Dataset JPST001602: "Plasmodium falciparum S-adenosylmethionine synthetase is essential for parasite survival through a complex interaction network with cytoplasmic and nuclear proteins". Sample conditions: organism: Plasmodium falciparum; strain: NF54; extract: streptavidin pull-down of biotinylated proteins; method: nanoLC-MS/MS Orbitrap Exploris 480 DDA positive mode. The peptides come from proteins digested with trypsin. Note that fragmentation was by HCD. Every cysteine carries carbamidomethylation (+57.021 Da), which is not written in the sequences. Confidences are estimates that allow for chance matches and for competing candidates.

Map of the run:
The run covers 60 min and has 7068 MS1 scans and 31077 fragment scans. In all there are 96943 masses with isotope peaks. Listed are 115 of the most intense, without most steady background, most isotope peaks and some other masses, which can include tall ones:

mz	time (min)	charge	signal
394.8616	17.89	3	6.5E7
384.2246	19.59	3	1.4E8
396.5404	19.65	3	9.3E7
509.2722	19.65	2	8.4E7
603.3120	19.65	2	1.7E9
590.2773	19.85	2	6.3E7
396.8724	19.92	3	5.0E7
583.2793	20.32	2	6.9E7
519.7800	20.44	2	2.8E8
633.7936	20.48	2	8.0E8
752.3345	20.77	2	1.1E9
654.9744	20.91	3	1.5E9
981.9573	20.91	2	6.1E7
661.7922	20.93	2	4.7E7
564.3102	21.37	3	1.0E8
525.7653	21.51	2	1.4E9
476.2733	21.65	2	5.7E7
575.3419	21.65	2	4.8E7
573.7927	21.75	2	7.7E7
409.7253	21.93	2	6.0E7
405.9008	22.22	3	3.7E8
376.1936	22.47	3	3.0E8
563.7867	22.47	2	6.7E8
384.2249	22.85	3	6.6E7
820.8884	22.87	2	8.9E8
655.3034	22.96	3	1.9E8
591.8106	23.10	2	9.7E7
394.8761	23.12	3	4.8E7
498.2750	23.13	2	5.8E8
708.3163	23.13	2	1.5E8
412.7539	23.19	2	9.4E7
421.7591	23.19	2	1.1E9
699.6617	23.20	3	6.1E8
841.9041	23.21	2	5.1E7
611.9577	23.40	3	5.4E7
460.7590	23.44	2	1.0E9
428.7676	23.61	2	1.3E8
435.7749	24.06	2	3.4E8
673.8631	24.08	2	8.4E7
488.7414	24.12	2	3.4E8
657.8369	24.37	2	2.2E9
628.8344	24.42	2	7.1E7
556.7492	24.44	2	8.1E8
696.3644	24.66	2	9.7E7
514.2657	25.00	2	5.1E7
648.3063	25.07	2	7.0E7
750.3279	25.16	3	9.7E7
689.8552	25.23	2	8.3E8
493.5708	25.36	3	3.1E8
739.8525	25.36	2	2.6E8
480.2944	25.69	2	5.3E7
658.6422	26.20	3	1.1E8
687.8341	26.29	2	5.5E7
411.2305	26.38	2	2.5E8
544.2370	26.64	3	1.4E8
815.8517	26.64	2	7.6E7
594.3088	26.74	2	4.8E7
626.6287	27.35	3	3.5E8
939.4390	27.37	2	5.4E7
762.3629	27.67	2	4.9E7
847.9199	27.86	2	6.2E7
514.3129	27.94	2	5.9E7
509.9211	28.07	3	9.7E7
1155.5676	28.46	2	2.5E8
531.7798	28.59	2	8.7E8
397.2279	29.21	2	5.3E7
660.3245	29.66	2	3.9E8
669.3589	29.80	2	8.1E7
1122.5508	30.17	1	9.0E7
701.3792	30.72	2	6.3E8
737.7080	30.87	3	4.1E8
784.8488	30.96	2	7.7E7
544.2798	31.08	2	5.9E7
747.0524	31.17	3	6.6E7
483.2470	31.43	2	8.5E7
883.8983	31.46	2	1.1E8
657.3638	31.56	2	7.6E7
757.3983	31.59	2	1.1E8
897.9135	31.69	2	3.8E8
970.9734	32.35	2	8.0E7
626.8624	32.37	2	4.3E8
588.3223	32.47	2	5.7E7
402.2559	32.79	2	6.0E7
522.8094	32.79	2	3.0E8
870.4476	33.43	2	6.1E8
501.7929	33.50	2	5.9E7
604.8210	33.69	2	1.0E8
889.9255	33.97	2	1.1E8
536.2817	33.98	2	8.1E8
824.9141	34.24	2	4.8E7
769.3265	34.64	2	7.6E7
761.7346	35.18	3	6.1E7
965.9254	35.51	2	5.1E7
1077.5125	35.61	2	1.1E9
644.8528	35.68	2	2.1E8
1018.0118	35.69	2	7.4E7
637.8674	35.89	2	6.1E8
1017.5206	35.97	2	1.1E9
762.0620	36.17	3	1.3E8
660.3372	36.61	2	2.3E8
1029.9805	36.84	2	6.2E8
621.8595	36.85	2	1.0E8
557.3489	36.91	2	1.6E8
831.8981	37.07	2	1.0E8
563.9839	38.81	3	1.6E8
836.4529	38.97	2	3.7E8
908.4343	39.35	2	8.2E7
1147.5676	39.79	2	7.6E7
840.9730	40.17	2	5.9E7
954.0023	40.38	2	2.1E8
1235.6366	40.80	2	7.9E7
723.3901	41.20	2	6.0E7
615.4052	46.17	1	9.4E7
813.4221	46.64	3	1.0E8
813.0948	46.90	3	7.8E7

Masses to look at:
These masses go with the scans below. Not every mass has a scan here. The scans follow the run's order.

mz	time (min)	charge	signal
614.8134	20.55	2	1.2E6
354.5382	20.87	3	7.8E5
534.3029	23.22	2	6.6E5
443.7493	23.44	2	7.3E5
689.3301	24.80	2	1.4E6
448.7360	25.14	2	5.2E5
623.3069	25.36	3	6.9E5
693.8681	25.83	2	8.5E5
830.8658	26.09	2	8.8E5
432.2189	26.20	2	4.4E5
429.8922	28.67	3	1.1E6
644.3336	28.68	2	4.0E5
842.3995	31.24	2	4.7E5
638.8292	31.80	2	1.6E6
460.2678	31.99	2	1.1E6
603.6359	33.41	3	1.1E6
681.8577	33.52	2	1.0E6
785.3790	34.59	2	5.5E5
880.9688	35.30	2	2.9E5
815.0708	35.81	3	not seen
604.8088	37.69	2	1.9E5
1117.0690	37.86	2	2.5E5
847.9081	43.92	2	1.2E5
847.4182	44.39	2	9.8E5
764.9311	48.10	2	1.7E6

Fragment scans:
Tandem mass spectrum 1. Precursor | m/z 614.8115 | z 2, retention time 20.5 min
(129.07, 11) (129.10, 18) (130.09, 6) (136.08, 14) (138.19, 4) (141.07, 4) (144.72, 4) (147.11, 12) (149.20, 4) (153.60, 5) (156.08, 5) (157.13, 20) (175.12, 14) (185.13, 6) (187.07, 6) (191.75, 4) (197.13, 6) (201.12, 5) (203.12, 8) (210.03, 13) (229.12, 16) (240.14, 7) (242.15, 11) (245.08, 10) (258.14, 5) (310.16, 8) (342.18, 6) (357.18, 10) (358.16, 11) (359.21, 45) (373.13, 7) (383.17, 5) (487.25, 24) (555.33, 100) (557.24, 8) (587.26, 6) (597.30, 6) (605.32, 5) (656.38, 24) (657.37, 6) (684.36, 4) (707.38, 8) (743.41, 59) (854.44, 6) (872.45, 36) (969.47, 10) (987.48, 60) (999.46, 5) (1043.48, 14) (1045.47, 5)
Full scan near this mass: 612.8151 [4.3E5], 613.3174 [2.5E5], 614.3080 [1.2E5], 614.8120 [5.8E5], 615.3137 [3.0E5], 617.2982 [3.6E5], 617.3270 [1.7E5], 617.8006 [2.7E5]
Best candidate: GALDESTPVPSR [99%]
Peak assignments:
mz,ion
129.07,b2
157.13,internal-AL-CO
175.12,y1
185.13,internal-AL
197.13,internal-PV
201.12,internal-LD-CO
229.12,internal-LD
242.15,b3
245.08,internal-DE
342.18,y3-NH3
357.18,b4
358.16,internal-LDE
359.21,y3
555.33,y5
656.38,y6
743.41,y7
854.44,y8-H2O
872.45,y8
969.47,y9-H2O
987.48,y9

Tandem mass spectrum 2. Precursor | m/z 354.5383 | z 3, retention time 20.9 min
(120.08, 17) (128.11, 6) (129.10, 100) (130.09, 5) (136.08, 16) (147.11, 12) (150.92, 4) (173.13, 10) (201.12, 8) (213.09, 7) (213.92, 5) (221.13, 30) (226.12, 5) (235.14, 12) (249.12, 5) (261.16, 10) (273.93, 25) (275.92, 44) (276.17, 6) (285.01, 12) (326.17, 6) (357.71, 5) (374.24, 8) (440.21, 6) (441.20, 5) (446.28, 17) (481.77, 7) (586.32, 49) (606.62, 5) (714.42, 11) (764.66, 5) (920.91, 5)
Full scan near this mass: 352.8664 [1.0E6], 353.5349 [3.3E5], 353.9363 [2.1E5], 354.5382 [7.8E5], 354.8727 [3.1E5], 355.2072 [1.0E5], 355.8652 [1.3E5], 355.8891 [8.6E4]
Best candidate: VTFKPDLNK [99%]
Peak assignments:
mz,ion
120.08,imm. F
129.10,y1-H2O
130.09,y1-NH3
147.11,y1
173.13,a2
201.12,b2
261.16,y2
326.17,internal-PDL
357.71,y6(2+)
374.24,y3
481.77,y8(2+)
586.32,y5
714.42,y6

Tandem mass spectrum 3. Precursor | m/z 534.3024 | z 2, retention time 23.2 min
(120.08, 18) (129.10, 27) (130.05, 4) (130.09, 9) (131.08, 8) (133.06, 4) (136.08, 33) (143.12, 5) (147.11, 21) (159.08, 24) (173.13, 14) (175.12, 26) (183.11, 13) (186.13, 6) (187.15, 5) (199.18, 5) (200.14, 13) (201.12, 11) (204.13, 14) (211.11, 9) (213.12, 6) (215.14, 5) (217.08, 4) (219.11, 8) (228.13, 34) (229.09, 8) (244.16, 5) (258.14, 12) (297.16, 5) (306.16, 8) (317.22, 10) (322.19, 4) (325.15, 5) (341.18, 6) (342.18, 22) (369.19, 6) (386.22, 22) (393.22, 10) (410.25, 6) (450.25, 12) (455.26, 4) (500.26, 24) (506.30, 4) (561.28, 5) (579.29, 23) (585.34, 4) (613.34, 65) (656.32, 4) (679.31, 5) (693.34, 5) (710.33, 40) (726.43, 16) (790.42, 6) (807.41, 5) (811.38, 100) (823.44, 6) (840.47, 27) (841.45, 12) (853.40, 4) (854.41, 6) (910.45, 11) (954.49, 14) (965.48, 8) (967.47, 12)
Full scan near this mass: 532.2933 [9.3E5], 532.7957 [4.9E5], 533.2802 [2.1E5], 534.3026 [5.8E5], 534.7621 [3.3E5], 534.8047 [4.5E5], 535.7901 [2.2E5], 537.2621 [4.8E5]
Best candidate: LNNILNPNR [99%]
Peak assignments:
mz,ion
175.12,y1
200.14,a2
211.11,b2-NH3
228.13,b2
325.15,b3-NH3
342.18,b3
369.19,y3-NH3
386.22,y3
455.26,b4
500.26,y4
613.34,y5
726.43,y6
823.44,y7-NH3
840.47,y7
Likely interfering peptide: TGVTMEQFR (2+), giving b2 159.08, b3 258.14, y2 322.19, y3 450.25, y4 579.29, y5 710.33, y6 811.38, y8 967.47

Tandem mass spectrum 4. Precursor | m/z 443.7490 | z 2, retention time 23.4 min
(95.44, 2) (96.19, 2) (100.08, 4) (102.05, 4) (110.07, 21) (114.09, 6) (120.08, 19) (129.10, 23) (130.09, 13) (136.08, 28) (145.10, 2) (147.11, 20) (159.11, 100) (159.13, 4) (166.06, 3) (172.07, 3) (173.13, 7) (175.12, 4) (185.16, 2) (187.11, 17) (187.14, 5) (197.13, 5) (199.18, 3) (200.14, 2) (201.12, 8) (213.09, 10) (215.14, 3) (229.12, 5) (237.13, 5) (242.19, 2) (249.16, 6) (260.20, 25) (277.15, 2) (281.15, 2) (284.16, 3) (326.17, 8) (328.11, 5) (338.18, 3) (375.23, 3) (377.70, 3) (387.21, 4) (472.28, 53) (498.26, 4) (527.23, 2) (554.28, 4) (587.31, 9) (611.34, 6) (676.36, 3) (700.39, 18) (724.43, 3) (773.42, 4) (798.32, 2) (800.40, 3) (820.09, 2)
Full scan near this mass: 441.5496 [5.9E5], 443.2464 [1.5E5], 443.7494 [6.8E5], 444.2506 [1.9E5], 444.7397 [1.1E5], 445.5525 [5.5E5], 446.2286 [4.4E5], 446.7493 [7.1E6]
Best candidate: SVIDPDLK [99%]
Peak assignments:
mz,ion
129.10,y1-H2O
130.09,y1-NH3
147.11,y1
159.11,a2
187.11,b2
201.12,internal-ID-CO
213.09,internal-DP
229.12,internal-ID
242.19,y2-H2O
260.20,y2
326.17,internal-IDP
328.11,internal-DPD
375.23,y3
472.28,y4
587.31,y5
700.39,y6

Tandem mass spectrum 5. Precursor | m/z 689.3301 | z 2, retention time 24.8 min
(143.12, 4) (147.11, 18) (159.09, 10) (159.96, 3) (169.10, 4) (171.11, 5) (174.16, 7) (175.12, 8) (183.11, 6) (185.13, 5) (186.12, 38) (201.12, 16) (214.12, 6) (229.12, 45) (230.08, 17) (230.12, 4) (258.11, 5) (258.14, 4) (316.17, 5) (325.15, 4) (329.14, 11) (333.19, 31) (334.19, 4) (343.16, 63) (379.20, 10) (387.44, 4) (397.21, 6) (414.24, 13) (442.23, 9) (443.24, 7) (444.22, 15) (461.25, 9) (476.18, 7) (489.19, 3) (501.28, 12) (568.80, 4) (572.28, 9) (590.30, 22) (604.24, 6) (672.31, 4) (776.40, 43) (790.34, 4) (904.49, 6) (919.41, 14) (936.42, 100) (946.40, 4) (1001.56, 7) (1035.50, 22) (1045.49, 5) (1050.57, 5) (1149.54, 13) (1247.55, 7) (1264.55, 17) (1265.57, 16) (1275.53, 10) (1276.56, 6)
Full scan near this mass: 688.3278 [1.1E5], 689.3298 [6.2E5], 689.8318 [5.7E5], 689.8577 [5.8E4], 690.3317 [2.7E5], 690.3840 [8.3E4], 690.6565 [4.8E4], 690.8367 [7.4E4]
Best candidate: IDNVCSVEQWK [99%]
Peak assignments:
mz,ion
147.11,y1
159.09,imm. W
186.12,internal-NV-CO
201.12,a2
214.12,internal-NV
229.12,b2
230.08,internal-DN
230.12,b2 isotope
258.11,internal-EQ
316.17,y2-NH3
325.15,b3-H2O
333.19,y2
343.16,b3
414.24,a4
442.23,b4
443.24,y3-H2O
444.22,y3-NH3
461.25,y3
476.18,internal-CSVE
572.28,y4-H2O
590.30,y4
776.40,y6
936.42,y7
1035.50,y8
1149.54,y9
1247.55,y10-NH3

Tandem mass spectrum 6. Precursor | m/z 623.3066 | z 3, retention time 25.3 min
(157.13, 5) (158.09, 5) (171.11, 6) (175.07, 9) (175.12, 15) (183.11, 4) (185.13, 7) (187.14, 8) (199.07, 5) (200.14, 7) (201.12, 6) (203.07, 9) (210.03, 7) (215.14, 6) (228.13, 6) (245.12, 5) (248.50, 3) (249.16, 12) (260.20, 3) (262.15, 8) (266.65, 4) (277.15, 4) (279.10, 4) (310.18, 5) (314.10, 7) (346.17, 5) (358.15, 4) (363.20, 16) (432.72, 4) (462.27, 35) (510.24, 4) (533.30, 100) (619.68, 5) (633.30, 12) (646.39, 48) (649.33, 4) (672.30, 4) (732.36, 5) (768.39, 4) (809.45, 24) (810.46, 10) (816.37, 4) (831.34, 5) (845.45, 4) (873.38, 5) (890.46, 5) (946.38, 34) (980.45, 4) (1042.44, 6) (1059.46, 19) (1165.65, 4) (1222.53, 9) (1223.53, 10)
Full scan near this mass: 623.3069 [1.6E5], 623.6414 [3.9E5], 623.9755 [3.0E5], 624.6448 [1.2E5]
Best candidate: DSEENKQDLYIAVTSR [99%]
Peak assignments:
mz,ion
157.13,internal-IA-CO
158.09,y1-NH3
171.11,internal-AV
175.07,a2
175.12,y1
183.11,internal-VT-H2O
185.13,internal-IA
201.12,internal-VT
203.07,b2
245.12,y2-NH3
249.16,internal-LY-CO
262.15,y2
277.15,internal-LY
314.10,b3-H2O
346.17,y3-NH3
363.20,y3
462.27,y4
533.30,y5
646.39,y6
809.45,y7
831.34,b7
946.38,b8
1042.44,b9-NH3
1059.46,b9
1222.53,b10
1223.53,b10 isotope

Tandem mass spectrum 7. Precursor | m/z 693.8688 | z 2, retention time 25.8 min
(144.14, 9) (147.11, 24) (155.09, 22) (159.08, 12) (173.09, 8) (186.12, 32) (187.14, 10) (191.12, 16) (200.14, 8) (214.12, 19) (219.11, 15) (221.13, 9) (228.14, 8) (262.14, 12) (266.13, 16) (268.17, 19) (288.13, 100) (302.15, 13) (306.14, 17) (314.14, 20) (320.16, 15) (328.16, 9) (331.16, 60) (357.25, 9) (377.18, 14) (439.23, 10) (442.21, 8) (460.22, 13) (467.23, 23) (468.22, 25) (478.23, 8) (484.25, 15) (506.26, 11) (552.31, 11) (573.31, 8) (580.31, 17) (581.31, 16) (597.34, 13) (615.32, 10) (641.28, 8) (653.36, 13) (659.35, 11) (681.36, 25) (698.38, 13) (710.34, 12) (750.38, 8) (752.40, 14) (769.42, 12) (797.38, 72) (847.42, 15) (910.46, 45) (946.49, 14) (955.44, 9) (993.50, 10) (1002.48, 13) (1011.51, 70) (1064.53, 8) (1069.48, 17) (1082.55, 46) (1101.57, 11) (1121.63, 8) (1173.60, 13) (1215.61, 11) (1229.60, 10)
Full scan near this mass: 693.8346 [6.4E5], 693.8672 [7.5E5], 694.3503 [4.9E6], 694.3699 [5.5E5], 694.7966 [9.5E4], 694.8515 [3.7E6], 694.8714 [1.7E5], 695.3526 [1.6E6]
Best candidate: NVNLVNEEALSGK [90%]
Peak assignments:
mz,ion
147.11,y1
186.12,a2
214.12,b2
328.16,b3
847.42,y8
946.49,y9
1173.60,y11

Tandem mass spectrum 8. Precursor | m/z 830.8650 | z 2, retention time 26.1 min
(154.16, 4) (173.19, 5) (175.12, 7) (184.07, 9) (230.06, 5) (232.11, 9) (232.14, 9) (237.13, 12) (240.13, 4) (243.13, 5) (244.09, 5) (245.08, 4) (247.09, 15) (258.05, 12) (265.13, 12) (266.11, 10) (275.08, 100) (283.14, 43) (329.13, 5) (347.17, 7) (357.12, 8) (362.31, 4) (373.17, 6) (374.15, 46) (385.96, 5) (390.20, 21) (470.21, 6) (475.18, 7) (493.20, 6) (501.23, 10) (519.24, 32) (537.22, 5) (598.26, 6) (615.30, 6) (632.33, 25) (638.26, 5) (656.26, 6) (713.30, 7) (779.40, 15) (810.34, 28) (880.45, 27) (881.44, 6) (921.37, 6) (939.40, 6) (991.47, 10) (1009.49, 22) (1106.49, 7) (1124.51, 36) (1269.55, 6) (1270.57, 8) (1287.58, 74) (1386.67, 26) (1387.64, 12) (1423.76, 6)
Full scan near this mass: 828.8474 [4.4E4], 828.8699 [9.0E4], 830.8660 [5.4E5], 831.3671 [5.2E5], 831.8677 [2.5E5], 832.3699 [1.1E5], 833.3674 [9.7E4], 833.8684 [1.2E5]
Best candidate: NCVYDETFIENEK [99%]
Peak assignments:
mz,ion
243.13,internal-IE
244.09,internal-EN
247.09,a2
258.05,b2-NH3
275.08,b2
357.12,b3-NH3
373.17,y3-NH3
374.15,b3
390.20,y3
493.20,internal-DETF
501.23,y4-H2O
519.24,y4
537.22,b4
615.30,y5-NH3
632.33,y5
779.40,y6
880.45,y7
991.47,y8-H2O
1009.49,y8
1106.49,y9-H2O
1124.51,y9
1269.55,y10-H2O
1270.57,y10-NH3
1287.58,y10
1386.67,y11

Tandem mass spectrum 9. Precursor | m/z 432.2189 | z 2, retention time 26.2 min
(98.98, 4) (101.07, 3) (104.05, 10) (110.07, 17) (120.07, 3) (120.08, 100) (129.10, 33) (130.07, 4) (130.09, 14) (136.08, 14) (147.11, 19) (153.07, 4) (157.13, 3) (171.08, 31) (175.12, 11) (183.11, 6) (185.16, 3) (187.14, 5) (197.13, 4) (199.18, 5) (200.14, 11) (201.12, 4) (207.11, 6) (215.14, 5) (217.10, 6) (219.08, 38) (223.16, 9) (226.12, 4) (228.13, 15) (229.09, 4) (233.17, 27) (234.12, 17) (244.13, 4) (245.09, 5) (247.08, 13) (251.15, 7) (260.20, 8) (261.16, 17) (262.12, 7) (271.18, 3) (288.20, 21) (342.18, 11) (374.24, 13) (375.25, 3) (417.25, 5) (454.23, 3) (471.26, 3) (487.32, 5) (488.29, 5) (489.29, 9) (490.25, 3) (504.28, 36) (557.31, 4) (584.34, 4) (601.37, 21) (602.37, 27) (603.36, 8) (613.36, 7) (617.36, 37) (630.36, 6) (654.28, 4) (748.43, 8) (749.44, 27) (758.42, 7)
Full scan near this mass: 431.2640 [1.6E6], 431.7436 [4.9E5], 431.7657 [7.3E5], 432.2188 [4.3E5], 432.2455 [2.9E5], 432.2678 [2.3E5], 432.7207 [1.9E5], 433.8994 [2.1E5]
Best candidate: DMISELR [85%]
Peak assignments:
mz,ion
104.05,imm. M
175.12,y1
219.08,a2
244.13,y4-NH3(2+)
247.08,b2
271.18,y2-NH3
288.20,y2
417.25,y3
504.28,y4
617.36,y5

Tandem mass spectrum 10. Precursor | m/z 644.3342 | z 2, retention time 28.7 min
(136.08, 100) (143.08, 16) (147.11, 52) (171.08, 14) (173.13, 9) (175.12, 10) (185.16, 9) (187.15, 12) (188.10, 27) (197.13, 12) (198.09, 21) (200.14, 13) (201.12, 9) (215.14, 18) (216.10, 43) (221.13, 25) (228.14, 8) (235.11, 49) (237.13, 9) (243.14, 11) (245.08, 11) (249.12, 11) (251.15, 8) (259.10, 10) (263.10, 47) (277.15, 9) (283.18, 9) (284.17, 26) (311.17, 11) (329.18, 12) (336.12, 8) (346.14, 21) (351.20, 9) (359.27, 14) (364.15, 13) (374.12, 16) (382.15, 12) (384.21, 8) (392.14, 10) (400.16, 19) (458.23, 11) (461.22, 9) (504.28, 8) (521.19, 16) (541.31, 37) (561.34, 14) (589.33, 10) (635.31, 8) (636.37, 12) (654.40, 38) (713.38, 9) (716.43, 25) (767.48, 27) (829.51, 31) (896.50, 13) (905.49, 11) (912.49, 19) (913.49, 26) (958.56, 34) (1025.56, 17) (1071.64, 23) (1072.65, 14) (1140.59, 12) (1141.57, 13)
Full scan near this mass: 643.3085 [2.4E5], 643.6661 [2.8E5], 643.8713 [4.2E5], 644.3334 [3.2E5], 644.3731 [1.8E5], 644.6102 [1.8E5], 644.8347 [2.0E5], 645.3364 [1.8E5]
Best candidate: FDEELLGSLHK [99%]
Peak assignments:
mz,ion
147.11,y1
235.11,a2
263.10,b2
284.17,y2
364.15,a3
374.12,internal-DEE
392.14,b3
504.28,y9-H2O(2+)
521.19,b4
541.31,y5
636.37,y6-H2O
654.40,y6
767.48,y7
1025.56,y9
1140.59,y10
Likely interfering peptide: NTLELSNGVIVK (2+), giving b2 216.10, b3 329.18, y3 359.27, b4 458.23, y7 716.43, y8 829.51, y9 958.56, y10 1071.64

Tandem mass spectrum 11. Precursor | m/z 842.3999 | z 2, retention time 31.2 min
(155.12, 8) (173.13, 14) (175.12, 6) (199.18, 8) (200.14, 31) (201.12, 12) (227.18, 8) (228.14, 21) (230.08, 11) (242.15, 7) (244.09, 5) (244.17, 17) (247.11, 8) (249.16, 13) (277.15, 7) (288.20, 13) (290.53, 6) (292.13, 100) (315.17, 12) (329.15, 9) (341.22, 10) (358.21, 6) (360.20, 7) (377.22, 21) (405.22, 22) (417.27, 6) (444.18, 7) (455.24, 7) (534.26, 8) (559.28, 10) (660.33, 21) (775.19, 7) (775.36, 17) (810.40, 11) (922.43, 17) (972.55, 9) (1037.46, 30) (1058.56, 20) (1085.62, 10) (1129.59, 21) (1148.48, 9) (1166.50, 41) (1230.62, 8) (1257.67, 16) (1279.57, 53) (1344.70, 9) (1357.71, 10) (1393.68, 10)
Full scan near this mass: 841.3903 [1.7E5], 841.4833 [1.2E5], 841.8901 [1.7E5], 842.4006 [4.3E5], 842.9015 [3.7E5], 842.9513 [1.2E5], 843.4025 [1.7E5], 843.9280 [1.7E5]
Best candidate: GAYILEDFDTSNNPK [99%]
Peak assignments:
mz,ion
199.18,internal-IL-CO
227.18,internal-IL
244.17,y2
249.16,internal-YI-CO
277.15,internal-YI
292.13,b3
358.21,y3
377.22,a4
405.22,b4
559.28,y5
660.33,y6
775.36,y7
922.43,y8
1037.46,y9
1148.48,y10-H2O
1166.50,y10
1279.57,y11

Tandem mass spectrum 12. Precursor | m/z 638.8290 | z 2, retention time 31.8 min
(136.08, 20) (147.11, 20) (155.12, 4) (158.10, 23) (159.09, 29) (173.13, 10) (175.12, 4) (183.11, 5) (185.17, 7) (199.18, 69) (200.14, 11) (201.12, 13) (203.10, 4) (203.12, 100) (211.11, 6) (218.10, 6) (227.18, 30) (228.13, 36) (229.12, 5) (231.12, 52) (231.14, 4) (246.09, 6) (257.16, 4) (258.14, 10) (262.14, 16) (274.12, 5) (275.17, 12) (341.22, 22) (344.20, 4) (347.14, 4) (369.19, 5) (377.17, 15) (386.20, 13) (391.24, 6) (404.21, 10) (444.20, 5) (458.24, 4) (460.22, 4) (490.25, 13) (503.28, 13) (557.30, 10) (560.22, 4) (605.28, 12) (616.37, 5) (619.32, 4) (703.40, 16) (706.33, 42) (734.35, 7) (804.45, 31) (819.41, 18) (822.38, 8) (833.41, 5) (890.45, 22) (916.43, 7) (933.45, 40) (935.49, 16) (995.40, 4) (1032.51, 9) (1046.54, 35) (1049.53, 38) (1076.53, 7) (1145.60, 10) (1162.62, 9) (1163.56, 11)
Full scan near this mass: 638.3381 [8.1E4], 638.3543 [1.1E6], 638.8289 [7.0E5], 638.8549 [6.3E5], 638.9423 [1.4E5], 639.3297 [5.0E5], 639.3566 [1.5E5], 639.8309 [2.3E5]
Best candidate: MVINITDIDDK [99%]
Peak assignments:
mz,ion
147.11,y1
203.12,a2
231.12,b2
262.14,y2
341.22,internal-INI
344.20,b3
377.17,y3
458.24,b4
490.25,y4
605.28,y5
706.33,y6
819.41,y7
916.43,y8-NH3
933.45,y8
1046.54,y9

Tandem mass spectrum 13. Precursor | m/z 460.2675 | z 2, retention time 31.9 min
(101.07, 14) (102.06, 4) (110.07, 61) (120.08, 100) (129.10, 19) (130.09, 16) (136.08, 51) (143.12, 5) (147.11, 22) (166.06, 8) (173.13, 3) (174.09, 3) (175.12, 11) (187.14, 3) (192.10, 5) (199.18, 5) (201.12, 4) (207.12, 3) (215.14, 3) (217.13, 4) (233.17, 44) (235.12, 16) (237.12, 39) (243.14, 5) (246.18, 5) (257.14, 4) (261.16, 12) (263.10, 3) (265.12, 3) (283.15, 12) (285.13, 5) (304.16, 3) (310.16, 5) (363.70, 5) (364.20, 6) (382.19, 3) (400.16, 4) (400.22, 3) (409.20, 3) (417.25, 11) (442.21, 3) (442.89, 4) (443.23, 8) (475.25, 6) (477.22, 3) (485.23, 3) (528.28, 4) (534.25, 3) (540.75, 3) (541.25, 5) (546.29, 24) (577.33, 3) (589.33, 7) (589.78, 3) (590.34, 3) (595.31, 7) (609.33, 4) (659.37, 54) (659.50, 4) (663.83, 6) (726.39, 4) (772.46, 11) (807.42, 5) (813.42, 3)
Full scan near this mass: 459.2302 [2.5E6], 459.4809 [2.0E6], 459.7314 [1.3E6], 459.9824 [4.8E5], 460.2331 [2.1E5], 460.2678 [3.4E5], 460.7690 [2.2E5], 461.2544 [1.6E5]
Best candidate: FLIEIER [99%]
Peak assignments:
mz,ion
102.06,imm. E
120.08,imm. F
175.12,y1
233.17,a2
261.16,b2
304.16,y2
400.22,y3-NH3
417.25,y3
528.28,y4-H2O
546.29,y4
659.37,y5
772.46,y6

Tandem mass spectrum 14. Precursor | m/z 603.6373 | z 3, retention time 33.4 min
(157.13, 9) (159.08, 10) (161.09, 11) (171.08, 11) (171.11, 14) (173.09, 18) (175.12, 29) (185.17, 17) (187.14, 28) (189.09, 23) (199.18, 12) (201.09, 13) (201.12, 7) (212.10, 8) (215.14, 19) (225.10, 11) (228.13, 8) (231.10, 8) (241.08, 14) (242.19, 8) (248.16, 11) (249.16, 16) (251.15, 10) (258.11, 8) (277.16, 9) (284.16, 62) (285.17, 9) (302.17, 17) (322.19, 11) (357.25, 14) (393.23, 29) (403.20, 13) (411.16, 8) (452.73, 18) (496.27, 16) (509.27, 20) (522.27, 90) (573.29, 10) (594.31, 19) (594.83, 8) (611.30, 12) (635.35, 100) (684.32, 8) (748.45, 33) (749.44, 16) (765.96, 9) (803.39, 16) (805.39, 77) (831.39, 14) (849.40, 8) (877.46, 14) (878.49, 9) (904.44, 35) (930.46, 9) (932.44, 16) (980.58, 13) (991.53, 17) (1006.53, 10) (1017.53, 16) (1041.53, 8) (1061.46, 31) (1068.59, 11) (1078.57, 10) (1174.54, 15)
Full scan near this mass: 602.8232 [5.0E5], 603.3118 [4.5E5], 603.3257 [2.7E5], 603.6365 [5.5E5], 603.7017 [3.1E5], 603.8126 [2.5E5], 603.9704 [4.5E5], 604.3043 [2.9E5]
Best candidate: LKDTDTEEELIEAFR [99%]
Peak assignments:
mz,ion
175.12,y1
242.19,b2
322.19,y2
393.23,y3
522.27,y4
573.29,b5
635.35,y5
748.45,y6
803.39,b7
877.46,y7
932.44,b8
1006.53,y8
1061.46,b9
1174.54,b10

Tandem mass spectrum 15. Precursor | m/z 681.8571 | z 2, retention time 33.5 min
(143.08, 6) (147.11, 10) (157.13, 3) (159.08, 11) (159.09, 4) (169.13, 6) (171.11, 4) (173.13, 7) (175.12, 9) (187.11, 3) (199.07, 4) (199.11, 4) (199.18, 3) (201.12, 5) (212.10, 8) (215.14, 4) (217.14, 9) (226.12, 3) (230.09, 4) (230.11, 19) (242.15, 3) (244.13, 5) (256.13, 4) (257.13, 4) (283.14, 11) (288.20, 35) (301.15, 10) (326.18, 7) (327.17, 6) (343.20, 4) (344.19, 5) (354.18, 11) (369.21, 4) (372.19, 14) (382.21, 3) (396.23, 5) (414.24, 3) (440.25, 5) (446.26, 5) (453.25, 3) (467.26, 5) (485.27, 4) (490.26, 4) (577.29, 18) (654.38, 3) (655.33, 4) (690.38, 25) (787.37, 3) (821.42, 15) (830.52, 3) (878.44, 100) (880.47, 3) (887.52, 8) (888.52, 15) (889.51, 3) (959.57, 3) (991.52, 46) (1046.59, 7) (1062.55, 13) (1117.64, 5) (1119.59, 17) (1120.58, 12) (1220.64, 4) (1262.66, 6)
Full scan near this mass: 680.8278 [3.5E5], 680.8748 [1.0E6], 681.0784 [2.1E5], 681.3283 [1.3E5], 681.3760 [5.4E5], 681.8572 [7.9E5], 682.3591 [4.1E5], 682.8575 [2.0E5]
Best candidate: AATGALGMLSSDLR [99%]
Peak assignments:
mz,ion
143.08,b2
159.08,internal-TG
171.11,internal-LG
173.13,internal-LS-CO
175.12,y1
201.12,internal-LS
212.10,internal-ATG-H2O
226.12,b3-H2O
230.11,internal-ATG
242.15,internal-GAL
244.13,b3
283.14,b4-H2O
288.20,y2
301.15,b4
343.20,internal-TGAL
344.19,a5
354.18,b5-H2O
372.19,b5
467.26,b6-H2O
485.27,b6
490.26,y4
577.29,y5
655.33,b8-H2O
690.38,y6
821.42,y7
878.44,y8
991.52,y9
1062.55,y10
1119.59,y11
1220.64,y12

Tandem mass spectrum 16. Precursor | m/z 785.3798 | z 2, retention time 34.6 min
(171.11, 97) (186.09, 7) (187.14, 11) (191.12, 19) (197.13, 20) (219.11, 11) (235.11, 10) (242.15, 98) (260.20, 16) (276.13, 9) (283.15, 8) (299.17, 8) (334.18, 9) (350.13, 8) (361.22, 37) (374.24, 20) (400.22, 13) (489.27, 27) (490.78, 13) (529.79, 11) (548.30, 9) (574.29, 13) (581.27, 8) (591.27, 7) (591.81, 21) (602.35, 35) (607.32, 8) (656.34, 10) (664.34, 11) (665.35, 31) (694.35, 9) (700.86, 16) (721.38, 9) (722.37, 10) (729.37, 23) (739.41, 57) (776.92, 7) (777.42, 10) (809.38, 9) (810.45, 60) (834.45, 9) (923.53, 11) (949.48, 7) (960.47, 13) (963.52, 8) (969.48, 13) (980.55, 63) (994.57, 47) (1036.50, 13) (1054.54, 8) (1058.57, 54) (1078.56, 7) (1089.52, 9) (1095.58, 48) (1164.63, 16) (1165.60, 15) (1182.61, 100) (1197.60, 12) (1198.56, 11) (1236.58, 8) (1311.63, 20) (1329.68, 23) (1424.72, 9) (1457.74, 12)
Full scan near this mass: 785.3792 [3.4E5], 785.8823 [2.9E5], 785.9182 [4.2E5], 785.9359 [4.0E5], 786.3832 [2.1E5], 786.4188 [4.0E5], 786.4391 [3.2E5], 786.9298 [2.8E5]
Best candidate: LGYFESAIDYYTK [90%]
Peak assignments:
mz,ion
171.11,b2
334.18,b3
574.29,y4
960.47,y8
1089.52,y9
1236.58,y10

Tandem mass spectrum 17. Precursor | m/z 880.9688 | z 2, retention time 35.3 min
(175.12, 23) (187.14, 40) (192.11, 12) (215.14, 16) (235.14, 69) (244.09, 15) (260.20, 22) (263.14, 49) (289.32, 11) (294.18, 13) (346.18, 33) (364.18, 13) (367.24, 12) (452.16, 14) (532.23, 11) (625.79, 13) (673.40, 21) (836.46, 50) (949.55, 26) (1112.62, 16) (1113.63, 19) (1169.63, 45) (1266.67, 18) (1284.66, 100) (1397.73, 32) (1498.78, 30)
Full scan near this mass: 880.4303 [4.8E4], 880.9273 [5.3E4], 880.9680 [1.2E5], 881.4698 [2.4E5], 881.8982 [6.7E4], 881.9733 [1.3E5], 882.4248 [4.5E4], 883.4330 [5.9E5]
Best candidate: YVTLN(deam)GYIYTGLVQR [99%]
Peak assignments:
mz,ion
175.12,y1
187.14,internal-TL-CO
215.14,internal-TL
235.14,a2
263.14,b2
346.18,b3-H2O
364.18,b3
673.40,y6
836.46,y7
949.55,y8
1112.62,y9
1113.63,y9 isotope
1169.63,y10
1284.66,y11
1397.73,y12
1498.78,y13

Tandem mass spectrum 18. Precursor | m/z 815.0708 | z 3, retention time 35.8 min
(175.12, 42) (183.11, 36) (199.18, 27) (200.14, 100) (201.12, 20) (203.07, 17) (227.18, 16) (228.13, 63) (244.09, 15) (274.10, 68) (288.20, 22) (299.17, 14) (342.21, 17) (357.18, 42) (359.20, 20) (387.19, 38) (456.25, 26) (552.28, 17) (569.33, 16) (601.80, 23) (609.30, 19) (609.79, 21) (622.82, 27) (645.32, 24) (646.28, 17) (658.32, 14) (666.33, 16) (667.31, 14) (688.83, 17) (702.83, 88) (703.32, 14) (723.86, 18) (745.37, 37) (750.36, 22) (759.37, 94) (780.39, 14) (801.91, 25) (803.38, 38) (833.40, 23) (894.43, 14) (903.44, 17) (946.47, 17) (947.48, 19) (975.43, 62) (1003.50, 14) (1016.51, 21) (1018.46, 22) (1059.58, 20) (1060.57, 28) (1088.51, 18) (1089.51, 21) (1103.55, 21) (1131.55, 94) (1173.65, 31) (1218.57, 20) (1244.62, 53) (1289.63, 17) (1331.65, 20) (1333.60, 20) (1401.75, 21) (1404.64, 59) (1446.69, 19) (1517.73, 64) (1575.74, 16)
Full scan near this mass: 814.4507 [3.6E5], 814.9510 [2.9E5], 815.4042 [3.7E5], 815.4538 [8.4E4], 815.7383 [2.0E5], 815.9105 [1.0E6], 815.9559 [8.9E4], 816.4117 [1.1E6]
Best candidate: QVLGQMVIDEELLGDGHSYSPR [90%]
Peak assignments:
mz,ion
175.12,y1
200.14,a2
228.13,b2
359.20,y3
609.30,y5
803.38,y7
975.43,y9
1088.51,y10
1089.51,y10 isotope

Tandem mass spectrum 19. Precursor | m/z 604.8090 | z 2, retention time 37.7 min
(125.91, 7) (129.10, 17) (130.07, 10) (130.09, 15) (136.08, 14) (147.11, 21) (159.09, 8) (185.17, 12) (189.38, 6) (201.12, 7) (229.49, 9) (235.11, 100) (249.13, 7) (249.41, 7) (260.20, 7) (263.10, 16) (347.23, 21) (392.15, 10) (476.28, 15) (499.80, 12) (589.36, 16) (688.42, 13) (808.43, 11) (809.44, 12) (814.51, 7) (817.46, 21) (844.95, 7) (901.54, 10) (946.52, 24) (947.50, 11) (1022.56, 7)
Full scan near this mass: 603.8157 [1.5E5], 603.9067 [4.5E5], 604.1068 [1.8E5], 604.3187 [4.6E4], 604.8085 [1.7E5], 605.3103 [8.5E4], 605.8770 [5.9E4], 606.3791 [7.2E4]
Best candidate: DFEEVIESLK [99%]
Peak assignments:
mz,ion
129.10,y1-H2O
130.09,y1-NH3
147.11,y1
201.12,internal-SL
235.11,a2
260.20,y2
263.10,b2
347.23,y3
392.15,b3
476.28,y4
589.36,y5
688.42,y6
817.46,y7
946.52,y8

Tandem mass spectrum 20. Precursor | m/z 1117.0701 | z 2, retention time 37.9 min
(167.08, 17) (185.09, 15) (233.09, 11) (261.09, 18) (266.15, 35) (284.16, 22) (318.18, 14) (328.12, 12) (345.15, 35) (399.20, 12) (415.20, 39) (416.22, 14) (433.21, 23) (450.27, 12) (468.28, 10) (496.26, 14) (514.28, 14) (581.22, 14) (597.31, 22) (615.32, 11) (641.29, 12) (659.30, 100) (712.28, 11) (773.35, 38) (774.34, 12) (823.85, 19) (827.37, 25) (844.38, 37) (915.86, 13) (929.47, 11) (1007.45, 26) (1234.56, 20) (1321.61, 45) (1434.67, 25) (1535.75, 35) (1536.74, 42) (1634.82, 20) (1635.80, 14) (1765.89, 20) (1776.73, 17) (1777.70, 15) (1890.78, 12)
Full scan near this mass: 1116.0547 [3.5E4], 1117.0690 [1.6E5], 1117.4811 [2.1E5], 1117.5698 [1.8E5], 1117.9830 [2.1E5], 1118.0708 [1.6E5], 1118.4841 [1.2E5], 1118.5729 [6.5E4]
Best candidate: IAPSVMVTISNLYANPEDGNK [99%]
Peak assignments:
mz,ion
167.08,internal-PS-H2O
185.09,internal-PS
266.15,internal-PSV-H2O
284.16,internal-PSV
318.18,y3
415.20,internal-PSVM
416.22,internal-TISN
433.21,y4
450.27,b5-H2O
615.32,internal-PSVMVT
641.29,y6-H2O
659.30,y6
773.35,y7
844.38,y8
1007.45,y9
1234.56,y11
1321.61,y12
1434.67,y13
1535.75,y14
1536.74,y14 isotope
1634.82,y15

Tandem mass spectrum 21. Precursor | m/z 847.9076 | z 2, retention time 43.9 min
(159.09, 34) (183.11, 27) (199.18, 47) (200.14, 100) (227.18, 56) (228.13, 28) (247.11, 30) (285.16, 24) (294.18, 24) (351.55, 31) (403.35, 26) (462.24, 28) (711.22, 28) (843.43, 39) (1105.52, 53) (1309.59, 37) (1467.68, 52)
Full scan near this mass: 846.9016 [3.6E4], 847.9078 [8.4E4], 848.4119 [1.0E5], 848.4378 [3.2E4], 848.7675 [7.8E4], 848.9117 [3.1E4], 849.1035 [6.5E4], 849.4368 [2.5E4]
Best candidate: NLGTGFFDFSN(deam)SLFK [80%]
Peak assignments:
mz,ion
200.14,a2
228.13,b2
294.18,y2
843.43,y7
1105.52,y9
1309.59,y11
1467.68,y13

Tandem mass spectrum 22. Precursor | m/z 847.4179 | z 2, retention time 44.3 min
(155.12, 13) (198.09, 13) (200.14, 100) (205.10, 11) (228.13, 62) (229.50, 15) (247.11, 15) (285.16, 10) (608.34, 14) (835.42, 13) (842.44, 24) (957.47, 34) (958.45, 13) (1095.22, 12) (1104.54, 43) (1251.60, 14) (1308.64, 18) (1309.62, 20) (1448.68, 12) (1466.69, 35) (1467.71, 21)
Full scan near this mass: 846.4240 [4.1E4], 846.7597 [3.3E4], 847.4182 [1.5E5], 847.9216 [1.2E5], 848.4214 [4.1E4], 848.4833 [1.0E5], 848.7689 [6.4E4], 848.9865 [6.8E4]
Best candidate: NLGTGFFDFSNSLFK [99%]
Peak assignments:
mz,ion
200.14,a2
205.10,internal-GF
228.13,b2
285.16,b3
608.34,y5
842.44,y7
957.47,y8
1104.54,y9
1251.60,y10
1308.64,y11
1448.68,y13-H2O
1466.69,y13

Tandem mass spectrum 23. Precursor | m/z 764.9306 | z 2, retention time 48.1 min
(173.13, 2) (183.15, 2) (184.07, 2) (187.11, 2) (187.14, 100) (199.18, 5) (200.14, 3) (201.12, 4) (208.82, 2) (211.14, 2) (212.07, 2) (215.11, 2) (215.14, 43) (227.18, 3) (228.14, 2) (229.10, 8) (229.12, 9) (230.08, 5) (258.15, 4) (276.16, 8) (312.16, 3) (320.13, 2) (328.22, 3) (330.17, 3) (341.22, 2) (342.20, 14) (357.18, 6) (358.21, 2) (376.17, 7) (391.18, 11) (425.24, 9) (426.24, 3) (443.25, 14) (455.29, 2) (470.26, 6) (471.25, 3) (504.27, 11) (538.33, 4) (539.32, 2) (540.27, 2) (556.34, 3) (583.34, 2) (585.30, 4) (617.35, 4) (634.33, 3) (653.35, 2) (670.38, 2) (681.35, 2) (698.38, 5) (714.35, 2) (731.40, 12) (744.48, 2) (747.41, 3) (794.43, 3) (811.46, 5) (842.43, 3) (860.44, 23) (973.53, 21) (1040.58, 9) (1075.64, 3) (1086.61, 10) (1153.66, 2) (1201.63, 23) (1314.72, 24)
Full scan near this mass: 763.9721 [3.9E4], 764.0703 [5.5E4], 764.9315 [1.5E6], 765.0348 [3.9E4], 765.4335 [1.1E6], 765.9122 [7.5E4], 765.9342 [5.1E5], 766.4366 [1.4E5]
Best candidate: TIIDLIENIIDEK [99%]
Peak assignments:
mz,ion
187.14,a2
199.18,internal-II-CO
200.14,internal-NI-CO
201.12,internal-ID-CO
215.14,b2
227.18,internal-II
228.14,internal-NI
229.12,internal-ID
258.15,y2-H2O
276.16,y2
328.22,b3
341.22,internal-NII
342.20,internal-IID
357.18,internal-IEN
391.18,y3
425.24,b4-H2O
443.25,b4
455.29,internal-IIDL
470.26,internal-LIEN
471.25,internal-DLIE
504.27,y4
538.33,b5-H2O
556.34,b5
617.35,y5
731.40,y6
842.43,y7-H2O
860.44,y7
973.53,y8
1086.61,y9
1201.63,y10
1314.72,y11

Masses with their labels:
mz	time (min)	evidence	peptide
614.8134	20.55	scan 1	GALDESTPVPSR
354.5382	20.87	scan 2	VTFKPDLNK
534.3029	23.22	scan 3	LNNILNPNR
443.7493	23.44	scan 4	SVIDPDLK
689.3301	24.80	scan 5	IDNVCSVEQWK
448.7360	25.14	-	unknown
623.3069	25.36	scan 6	DSEENKQDLYIAVTSR
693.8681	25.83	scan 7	NVNLVNEEALSGK
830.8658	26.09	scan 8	NCVYDETFIENEK
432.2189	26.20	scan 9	DMISELR
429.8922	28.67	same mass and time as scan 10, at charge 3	FDEELLGSLHK
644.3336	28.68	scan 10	FDEELLGSLHK
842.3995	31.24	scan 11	GAYILEDFDTSNNPK
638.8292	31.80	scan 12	MVINITDIDDK
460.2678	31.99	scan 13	FLIEIER
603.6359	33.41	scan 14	LKDTDTEEELIEAFR
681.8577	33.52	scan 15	AATGALGMLSSDLR
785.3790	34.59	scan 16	LGYFESAIDYYTK
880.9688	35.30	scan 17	YVTLN(deam)GYIYTGLVQR
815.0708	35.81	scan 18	QVLGQMVIDEELLGDGHSYSPR
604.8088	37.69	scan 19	DFEEVIESLK
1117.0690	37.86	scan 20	IAPSVMVTISNLYANPEDGNK
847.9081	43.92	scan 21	NLGTGFFDFSN(deam)SLFK (uncertain)
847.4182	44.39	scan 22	NLGTGFFDFSNSLFK
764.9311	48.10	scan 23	TIIDLIENIIDEK